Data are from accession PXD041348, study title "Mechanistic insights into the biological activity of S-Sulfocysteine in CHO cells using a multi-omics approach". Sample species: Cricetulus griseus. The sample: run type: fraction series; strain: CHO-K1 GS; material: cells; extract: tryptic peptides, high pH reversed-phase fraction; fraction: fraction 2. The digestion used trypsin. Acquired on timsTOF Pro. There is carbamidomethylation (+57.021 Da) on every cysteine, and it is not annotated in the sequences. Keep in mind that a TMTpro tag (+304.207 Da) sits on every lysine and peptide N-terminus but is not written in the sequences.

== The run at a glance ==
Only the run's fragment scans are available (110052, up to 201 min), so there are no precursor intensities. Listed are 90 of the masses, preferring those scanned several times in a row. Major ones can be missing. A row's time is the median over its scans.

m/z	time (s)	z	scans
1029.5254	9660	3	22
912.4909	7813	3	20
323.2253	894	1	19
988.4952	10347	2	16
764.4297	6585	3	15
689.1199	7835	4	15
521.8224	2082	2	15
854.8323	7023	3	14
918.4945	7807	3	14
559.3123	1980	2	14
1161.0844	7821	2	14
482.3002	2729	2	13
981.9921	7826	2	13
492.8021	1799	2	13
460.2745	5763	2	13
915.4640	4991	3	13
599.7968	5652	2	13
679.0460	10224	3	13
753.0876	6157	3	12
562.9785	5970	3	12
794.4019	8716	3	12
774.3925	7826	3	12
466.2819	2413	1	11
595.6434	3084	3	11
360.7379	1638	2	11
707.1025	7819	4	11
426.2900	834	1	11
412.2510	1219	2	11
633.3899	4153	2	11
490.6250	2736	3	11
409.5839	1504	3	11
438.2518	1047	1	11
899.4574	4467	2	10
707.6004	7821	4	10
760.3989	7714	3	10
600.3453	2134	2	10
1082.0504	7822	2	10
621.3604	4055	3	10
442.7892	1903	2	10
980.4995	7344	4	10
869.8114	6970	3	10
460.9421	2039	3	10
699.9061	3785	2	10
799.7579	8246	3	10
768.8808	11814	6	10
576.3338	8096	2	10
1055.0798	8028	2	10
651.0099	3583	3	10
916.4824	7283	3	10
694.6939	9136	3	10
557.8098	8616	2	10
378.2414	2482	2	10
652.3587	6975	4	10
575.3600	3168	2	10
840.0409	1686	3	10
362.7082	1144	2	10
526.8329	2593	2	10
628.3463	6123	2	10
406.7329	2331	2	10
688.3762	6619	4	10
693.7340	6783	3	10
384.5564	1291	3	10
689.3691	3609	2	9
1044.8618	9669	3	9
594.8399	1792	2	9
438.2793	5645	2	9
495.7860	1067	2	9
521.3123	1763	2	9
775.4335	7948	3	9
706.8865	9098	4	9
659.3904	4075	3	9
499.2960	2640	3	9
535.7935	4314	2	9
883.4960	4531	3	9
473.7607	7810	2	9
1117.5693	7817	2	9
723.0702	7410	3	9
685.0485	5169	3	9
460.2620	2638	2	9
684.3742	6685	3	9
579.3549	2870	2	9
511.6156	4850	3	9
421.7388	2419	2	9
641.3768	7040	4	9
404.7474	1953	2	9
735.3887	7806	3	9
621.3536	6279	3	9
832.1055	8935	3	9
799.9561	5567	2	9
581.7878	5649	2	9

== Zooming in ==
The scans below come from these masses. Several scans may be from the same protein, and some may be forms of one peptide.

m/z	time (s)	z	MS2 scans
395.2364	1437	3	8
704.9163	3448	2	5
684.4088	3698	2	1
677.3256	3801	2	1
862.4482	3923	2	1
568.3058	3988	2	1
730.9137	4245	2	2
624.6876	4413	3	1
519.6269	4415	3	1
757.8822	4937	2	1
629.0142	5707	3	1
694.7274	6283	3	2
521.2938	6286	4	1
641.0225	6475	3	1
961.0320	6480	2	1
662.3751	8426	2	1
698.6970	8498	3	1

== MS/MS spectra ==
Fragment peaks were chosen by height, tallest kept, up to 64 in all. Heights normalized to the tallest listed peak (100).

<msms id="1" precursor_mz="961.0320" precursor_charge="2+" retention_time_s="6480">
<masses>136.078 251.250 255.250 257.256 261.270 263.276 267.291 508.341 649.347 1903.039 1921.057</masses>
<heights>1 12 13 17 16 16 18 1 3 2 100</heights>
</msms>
ID: ATGDPYYLEVGK
Confidence in the match: 0.60
Protein: alpha-1,2-Mannosidase (Edem3, A0A8C2LLA7), if the peptide is right
Ions assigned: {"parent": 1921.06, "b4": 649.35, "imm(Y)": 136.08, "y2": 508.34}

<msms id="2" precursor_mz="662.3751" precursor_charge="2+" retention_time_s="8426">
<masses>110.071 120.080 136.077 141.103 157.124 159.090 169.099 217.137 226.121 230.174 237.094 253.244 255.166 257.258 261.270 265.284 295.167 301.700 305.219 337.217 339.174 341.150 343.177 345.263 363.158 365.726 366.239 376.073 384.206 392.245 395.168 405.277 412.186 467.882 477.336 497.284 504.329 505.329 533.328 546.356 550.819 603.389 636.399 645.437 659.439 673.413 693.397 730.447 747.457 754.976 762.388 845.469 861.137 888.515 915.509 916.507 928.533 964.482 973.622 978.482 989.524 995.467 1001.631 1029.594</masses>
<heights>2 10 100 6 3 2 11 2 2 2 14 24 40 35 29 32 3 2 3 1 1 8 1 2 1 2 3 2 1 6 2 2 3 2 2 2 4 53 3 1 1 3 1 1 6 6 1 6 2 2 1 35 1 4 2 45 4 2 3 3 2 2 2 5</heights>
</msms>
ID: SLPAGDALYL
Confidence in the match: 0.99
Protein: Rho guanine nucleotide exchange factor 2 (Arhgef2, G3HGA3)
Ions assigned: {"imm(Y)": 136.08, "b2": 505.33, "b7": 916.51, "b6": 845.47, "internal-PA": 169.10, "b5": 730.45, "internal-PA-CO": 141.10, "b1": 392.25, "b4": 673.41, "b8": 1029.59, "a7": 888.52, "y2": 295.17, "internal-PAGDA": 412.19, "a2": 477.34, "internal-PAG": 226.12}

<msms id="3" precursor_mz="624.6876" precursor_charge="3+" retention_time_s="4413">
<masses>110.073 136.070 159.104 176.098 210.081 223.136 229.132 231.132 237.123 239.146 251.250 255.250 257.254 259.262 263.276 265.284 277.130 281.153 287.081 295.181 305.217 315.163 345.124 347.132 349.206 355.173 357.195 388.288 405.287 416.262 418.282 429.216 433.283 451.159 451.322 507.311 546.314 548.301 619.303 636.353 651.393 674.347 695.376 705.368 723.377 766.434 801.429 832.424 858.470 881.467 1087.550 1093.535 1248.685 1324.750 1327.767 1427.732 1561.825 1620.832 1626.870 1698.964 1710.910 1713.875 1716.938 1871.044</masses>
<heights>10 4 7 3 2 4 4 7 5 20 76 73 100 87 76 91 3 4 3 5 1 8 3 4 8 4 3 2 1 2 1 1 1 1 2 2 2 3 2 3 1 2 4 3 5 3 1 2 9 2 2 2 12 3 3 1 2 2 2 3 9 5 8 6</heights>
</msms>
ID: QDFAKEEIQR
Confidence in the match: 0.90
Protein: Nuclear pore complex protein Nup88 isoform X2 (Nup88, A0A8C2QGG9)
Ions assigned: {"b3": 695.38, "y8": 1324.75, "b6": 1327.77, "b2": 548.30, "y5": 674.35, "y3": 416.26, "whole tag": 305.22}

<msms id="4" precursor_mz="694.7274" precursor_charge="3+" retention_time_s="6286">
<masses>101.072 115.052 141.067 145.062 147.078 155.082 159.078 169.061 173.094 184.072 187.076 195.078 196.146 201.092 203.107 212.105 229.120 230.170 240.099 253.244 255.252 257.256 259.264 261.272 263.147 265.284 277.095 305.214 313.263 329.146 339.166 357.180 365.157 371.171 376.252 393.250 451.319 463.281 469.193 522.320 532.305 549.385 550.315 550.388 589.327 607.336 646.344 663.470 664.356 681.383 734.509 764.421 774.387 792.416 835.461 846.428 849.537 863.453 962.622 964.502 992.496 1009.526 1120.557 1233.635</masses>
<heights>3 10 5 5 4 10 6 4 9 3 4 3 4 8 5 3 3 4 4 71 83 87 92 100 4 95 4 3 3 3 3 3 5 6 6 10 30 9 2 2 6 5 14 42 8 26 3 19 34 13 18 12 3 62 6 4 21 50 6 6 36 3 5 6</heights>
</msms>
ID: ASSGGQAEQLDALVK
Confidence in the match: 0.99
Protein: Glutaredoxin-related protein 5, mitochondrial (A0A8C2LCL4)
Ions assigned: {"b6": 792.42, "b7": 863.45, "y2": 550.39, "b8": 992.50, "b5": 664.36, "y1": 451.32, "b4": 607.34, "y5": 849.54, "y3": 663.47, "y4": 734.51, "b3": 550.32, "a6": 764.42, "b2": 463.28, "b4-H2O": 589.33, "b10": 1233.64, "b3-H2O": 532.31, "b1": 376.25, "a8": 964.50, "y6": 962.62, "a7": 835.46, "b9": 1120.56, "b7-NH3": 846.43, "imm(Q)": 101.07, "whole tag": 305.21, "b5-H2O": 646.34, "internal-QAE": 329.15, "a3": 522.32}

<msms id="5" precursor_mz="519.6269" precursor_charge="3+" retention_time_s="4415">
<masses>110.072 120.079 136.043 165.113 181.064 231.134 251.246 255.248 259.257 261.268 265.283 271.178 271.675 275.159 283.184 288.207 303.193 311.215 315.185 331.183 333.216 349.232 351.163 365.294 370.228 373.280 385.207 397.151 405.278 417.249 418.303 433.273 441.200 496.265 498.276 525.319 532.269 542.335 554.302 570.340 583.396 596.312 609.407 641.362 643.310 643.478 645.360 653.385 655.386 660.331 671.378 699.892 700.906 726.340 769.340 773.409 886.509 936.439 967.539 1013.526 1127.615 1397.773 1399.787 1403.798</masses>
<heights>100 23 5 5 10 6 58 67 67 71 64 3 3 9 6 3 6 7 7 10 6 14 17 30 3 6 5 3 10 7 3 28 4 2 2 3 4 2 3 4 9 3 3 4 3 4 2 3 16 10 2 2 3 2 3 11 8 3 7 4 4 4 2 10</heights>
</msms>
ID: QHTLLQDELR
Confidence in the match: 0.99
Protein: Rho guanine nucleotide exchange factor 2 (Arhgef2, G3HGA3)
Ions assigned: {"imm(H)": 110.07, "b1": 433.27, "y6": 773.41, "a1": 405.28, "y5": 660.33, "y7": 886.51, "y3": 417.25, "y4": 532.27, "b2": 570.34, "y2": 288.21, "y2-NH3": 271.18, "y9-NH3 2+": 554.30, "y5-NH3": 643.31, "b3": 671.38, "a2": 542.34}

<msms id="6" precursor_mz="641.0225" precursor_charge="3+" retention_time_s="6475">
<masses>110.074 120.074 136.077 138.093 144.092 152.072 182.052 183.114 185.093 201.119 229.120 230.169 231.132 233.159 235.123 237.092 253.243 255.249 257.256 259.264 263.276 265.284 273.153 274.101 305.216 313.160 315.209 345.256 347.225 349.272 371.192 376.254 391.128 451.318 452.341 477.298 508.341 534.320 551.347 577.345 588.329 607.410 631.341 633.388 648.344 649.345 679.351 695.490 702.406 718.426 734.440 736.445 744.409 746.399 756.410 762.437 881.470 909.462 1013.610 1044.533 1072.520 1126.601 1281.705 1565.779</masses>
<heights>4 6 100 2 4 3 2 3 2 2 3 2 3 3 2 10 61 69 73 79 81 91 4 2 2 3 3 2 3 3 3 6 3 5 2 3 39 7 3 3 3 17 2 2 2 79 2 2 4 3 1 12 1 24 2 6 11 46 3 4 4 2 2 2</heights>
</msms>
ID: ATGDPYYLEVGK
Confidence in the match: 0.99
Protein: alpha-1,2-Mannosidase (Edem3, A0A8C2LLA7)
Ions assigned: {"imm(Y)": 136.08, "b4": 649.35, "b6": 909.46, "y2": 508.34, "b5": 746.40, "y3": 607.41, "y4": 736.45, "a6": 881.47, "b3": 534.32, "b1": 376.25, "y1": 451.32, "b7": 1072.52, "a7": 1044.53, "y7 2+": 588.33, "b2": 477.30, "b4-H2O": 631.34, "whole tag": 305.22, "internal-TGD": 274.10}

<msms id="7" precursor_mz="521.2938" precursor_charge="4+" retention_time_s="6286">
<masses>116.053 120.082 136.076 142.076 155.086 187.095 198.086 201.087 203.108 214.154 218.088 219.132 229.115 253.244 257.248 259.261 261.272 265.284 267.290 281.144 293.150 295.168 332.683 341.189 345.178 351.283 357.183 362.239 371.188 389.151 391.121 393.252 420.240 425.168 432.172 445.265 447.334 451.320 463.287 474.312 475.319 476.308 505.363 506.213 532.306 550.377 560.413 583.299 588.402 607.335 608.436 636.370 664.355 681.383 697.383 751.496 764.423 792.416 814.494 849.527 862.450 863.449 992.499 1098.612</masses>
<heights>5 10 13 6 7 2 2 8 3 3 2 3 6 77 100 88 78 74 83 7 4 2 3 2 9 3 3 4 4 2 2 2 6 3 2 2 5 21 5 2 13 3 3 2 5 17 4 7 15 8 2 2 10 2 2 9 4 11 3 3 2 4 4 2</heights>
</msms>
The same neutral mass as scan 4, in a different charge state and at about the same time. Recurring here: scan 4's b2, b4, b5, b6, b7, b8, y1 and y5.
ID: ASSGGQAEQLDALVK
Confidence in the match: 0.90
Protein: Glutaredoxin-related protein 5, mitochondrial (A0A8C2LCL4)
Ions assigned: {"y1": 451.32, "b6": 792.42, "b5": 664.36, "b4": 607.34, "b2": 463.29, "b3-H2O": 532.31, "b8": 992.50, "a6": 764.42, "b7": 863.45, "y5": 849.53, "b2-H2O": 445.27}

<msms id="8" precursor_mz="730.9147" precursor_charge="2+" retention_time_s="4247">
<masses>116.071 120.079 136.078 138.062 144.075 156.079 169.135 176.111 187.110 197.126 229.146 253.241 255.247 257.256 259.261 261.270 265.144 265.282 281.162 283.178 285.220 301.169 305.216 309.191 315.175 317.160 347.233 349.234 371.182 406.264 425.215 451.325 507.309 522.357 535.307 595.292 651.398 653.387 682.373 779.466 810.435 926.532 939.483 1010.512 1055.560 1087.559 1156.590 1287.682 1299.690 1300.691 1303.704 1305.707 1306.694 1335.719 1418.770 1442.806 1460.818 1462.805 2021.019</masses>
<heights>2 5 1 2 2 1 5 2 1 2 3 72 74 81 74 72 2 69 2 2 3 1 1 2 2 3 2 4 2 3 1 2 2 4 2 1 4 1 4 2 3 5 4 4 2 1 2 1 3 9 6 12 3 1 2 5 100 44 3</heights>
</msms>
ID: TEFQEAK
Confidence in the match: 0.90
Protein: alpha-1,2-Mannosidase (Man1a1, A0A9J7FI07)
Ions assigned: {"imm(F)": 120.08, "y5": 926.53, "y2": 522.36, "y3": 651.40, "b3": 682.37, "b6": 1010.51, "b5": 939.48, "b1": 406.26, "b4": 810.44, "y6": 1055.56, "y1": 451.33, "a2": 507.31, "y4": 779.47, "b2": 535.31, "whole tag": 305.22}

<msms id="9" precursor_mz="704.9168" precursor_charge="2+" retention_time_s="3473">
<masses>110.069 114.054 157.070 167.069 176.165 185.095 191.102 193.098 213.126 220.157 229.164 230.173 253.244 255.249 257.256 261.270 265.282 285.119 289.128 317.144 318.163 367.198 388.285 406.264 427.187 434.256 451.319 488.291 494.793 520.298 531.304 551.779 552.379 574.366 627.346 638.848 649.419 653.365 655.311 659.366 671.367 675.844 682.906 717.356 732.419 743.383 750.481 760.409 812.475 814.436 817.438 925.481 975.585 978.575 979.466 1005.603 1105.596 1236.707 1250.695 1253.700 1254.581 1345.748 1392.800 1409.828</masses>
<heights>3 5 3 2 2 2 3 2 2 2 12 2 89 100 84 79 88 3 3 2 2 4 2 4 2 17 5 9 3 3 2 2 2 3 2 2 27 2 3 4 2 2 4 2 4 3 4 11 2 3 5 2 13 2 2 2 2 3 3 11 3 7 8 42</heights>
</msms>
ID: EPGATTPK
Confidence in the match: 0.25
Competing matches: EPQTPTK (0.05)
Ions assigned for the first candidate: {"y3": 649.42, "b1": 434.26, "y7": 975.59, "b5": 760.41, "y7 2+": 488.29, "y1": 451.32, "b4": 659.37, "a1": 406.26, "a5": 732.42, "b2": 531.30}

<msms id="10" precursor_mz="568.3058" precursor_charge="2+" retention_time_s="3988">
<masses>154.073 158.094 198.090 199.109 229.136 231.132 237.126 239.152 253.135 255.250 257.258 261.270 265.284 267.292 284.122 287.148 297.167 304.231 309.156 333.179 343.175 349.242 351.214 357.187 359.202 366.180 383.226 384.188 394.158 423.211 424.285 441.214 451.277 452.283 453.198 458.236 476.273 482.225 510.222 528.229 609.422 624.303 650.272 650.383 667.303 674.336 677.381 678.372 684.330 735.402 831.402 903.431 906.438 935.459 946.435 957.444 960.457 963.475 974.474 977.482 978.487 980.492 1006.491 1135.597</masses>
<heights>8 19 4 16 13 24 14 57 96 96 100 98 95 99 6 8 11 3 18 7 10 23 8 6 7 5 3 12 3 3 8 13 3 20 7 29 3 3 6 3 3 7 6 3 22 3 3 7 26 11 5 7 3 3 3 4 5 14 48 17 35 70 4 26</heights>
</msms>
ID: FPEGPER
Confidence in the match: 0.80
Protein: Rho guanine nucleotide exchange factor 2 (Arhgef2, G3HGA3), if the peptide is right
Ions assigned: {"y4": 458.24, "y6": 684.33, "y6-NH3": 667.30, "b1": 452.28, "y1-NH3": 158.09, "y4-NH3": 441.21, "y3-NH3": 384.19, "b4": 735.40, "a1": 424.29, "b3": 678.37, "a3": 650.38}

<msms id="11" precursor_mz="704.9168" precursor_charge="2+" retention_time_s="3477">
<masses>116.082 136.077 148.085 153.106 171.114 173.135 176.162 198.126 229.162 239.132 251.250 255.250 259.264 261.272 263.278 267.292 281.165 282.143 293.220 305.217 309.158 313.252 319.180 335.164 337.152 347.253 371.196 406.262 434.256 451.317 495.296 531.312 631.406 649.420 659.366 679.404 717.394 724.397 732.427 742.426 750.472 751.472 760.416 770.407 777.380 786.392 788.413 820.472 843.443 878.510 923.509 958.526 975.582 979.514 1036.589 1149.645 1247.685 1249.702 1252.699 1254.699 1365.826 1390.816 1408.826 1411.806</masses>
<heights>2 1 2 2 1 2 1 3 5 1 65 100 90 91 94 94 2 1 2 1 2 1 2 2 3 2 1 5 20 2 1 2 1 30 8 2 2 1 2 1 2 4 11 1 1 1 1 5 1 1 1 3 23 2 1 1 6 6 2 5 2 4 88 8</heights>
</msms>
ID: EPQTPTK
Confidence in the match: 0.50
Protein: Nuclear pore complex protein Nup88 isoform X2 (Nup88, A0A8C2QGG9), if the peptide is right
Ions assigned: {"parent": 1408.83, "y3": 649.42, "y6": 975.58, "b1": 434.26, "b4": 760.42, "b3": 659.37, "a1": 406.26, "b6": 958.53, "y4": 750.47, "b2": 531.31, "y1": 451.32, "y5": 878.51, "y3-H2O": 631.41, "whole tag": 305.22}

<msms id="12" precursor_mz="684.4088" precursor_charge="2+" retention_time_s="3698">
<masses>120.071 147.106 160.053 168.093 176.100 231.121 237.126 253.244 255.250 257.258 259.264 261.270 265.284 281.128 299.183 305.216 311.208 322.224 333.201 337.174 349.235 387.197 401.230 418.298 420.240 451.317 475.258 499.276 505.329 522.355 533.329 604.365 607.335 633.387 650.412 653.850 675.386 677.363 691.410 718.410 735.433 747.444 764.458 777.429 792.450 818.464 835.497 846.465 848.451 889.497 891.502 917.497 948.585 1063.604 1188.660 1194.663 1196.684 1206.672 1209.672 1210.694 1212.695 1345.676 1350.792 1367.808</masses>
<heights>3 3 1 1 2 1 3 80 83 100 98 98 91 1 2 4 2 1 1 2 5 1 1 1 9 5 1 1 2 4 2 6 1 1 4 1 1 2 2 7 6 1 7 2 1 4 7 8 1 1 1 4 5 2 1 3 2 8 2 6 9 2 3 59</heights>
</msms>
ID: DIANQAK
Confidence in the match: 0.90
Protein: Rho guanine nucleotide exchange factor 2 (Arhgef2, G3HGA3)
Ions assigned: {"parent": 1367.81, "b1": 420.24, "b5": 846.47, "b4": 718.41, "y4": 764.46, "y5": 835.50, "b3": 604.37, "y6": 948.59, "y1": 451.32, "y2": 522.36, "b6": 917.50, "whole tag": 305.22, "y3": 650.41, "y5-NH3": 818.46, "a2": 505.33, "b2": 533.33, "y4-NH3": 747.44, "y3-NH3": 633.39}

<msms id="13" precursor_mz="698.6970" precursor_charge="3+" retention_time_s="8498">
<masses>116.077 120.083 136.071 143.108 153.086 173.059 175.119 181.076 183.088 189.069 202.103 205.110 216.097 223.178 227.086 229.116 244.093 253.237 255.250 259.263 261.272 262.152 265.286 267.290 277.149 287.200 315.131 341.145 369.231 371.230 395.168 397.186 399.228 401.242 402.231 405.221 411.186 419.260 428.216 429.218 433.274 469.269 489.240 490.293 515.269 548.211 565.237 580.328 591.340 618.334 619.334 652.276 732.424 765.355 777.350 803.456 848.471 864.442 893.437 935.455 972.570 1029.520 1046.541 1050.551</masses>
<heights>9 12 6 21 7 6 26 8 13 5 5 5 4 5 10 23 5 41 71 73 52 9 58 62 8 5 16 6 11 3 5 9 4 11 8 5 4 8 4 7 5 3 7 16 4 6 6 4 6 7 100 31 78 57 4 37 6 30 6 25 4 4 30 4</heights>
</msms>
ID: NAELAQDLAVLSMGDSR
Confidence in the match: 0.99
Protein: Low-density lipoprotein receptor-related protein 11 (H671_2g5641, A0A061IGF8)
Ions assigned: {"b3": 619.33, "b4": 732.42, "y7": 765.36, "b5": 803.46, "y6": 652.28, "b7": 1046.54, "y1": 175.12, "y9": 935.46, "b2": 490.29, "internal-AQD": 315.13, "y2": 262.15, "b1": 419.26, "y5-NH3": 548.21, "y5": 565.24, "a3": 591.34, "b7-NH3": 1029.52, "internal-LAQD": 428.22, "internal-AVLS": 371.23}

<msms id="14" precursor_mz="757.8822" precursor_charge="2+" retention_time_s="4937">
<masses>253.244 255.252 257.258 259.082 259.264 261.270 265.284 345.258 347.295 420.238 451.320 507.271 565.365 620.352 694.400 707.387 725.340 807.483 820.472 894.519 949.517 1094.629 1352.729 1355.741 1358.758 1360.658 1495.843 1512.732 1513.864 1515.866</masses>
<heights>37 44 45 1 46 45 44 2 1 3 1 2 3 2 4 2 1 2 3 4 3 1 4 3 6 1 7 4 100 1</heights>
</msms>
ID: QLEDLNYCR
Confidence in the match: 0.60
Protein: Nuclear pore complex protein Nup88 isoform X2 (Nup88, A0A8C2QGG9), if the peptide is right
Ions assigned: {"y5": 725.34}
Likely interfering peptide: DSISIENK, 2+, precursor 757.44. Ions: y1 451.32, b2 507.27, y2 565.37, b4 707.39, b5 820.47, y5 894.52, b6 949.52

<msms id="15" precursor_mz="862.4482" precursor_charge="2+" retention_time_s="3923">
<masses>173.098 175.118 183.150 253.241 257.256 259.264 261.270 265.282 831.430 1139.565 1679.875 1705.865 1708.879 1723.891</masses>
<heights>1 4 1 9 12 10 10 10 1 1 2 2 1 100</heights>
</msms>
ID: ATVNCSTTPIAER
Confidence in the match: 0.60
Protein: Nuclear pore complex protein Nup88 isoform X2 (Nup88, A0A8C2QGG9), if the peptide is right
Ions assigned: {"parent": 1723.89, "y1": 175.12, "b8": 1139.57}

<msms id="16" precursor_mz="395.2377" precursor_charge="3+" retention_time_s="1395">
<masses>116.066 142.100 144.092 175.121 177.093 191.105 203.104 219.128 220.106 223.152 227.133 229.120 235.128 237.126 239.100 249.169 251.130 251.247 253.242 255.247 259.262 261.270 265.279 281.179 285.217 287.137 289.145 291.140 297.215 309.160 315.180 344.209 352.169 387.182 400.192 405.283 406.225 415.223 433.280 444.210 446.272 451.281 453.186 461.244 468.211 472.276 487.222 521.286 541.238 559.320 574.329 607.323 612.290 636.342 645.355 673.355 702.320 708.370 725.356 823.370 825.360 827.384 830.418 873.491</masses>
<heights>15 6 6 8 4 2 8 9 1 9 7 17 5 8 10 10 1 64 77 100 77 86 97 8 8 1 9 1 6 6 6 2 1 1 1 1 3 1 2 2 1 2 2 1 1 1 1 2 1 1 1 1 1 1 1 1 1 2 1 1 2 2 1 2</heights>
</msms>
ID: unidentified

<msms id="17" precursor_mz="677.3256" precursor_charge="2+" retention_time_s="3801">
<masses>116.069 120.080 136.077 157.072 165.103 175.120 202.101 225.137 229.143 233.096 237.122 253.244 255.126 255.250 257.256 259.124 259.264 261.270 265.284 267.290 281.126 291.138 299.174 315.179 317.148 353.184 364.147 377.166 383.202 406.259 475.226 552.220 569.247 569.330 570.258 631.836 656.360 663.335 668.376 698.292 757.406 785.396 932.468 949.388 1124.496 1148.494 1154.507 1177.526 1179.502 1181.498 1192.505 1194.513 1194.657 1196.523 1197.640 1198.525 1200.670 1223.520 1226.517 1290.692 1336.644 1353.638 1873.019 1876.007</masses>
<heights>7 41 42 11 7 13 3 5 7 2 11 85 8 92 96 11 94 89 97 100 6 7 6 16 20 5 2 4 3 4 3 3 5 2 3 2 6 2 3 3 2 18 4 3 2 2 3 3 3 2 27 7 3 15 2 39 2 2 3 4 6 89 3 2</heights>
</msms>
ID: TYSEFCSR
Confidence in the match: 0.90
Protein: Rho guanine nucleotide exchange factor 2 (Arhgef2, G3HGA3)
Ions assigned: {"parent": 1353.64, "imm(Y)": 136.08, "imm(F)": 120.08, "b4": 785.40, "y1": 175.12, "b3": 656.36, "y4": 569.25, "b5": 932.47, "b1": 406.26, "y4-NH3": 552.22, "y5": 698.29, "a4": 757.41, "b2": 569.33}

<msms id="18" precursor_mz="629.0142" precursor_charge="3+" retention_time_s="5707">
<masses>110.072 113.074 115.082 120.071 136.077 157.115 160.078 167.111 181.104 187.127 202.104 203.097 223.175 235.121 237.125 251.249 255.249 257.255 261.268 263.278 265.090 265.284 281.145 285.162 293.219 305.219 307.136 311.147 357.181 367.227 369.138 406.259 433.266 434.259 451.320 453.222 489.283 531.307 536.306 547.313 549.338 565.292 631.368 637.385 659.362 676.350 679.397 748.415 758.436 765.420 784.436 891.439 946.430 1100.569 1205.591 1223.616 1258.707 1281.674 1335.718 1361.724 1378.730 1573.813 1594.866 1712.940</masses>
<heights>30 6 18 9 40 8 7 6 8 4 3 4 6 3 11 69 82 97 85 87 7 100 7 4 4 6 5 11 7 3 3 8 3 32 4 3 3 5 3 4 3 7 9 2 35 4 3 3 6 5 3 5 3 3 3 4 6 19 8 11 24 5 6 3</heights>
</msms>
ID: no peptide assigned

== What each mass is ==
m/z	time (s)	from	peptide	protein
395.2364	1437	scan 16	no label	-
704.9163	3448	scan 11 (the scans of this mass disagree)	EPQTPTK (uncertain)	Nup88, if the peptide is right
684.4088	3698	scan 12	DIANQAK	Arhgef2
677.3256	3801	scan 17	TYSEFCSR	Arhgef2
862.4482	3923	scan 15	ATVNCSTTPIAER (uncertain)	Nup88, if the peptide is right
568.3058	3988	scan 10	FPEGPER (uncertain)	Arhgef2, if the peptide is right
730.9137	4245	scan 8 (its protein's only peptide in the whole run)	TEFQEAK	Man1a1 (rests on one peptide)
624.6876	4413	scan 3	QDFAKEEIQR	Nup88
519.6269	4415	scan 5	QHTLLQDELR	Arhgef2
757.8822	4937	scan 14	QLEDLNYCR (uncertain)	Nup88, if the peptide is right
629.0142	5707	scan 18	no label	-
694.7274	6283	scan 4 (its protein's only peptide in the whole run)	ASSGGQAEQLDALVK	Glutaredoxin-related protein 5, mitochondrial (A0A8C2LCL4) (rests on one peptide)
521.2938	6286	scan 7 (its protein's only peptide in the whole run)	ASSGGQAEQLDALVK	Glutaredoxin-related protein 5, mitochondrial (A0A8C2LCL4) (rests on one peptide)
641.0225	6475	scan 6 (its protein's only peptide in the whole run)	ATGDPYYLEVGK	Edem3 (rests on one peptide)
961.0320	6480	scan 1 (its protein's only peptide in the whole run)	ATGDPYYLEVGK (uncertain)	Edem3, if the peptide is right (rests on one peptide)
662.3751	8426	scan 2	SLPAGDALYL	Arhgef2
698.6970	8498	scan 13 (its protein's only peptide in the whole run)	NAELAQDLAVLSMGDSR	Low-density lipoprotein receptor-related protein 11 (A0A061IGF8) (rests on one peptide)

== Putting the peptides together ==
- Scans 2, 5, 12 and 17: 4 peptides of Rho guanine nucleotide exchange factor 2 (Arhgef2, G3HGA3). These scans cover residues 383-390, 576-582, 855-864 and 931-940 of its 1031 residues. Scan 10 may belong here too.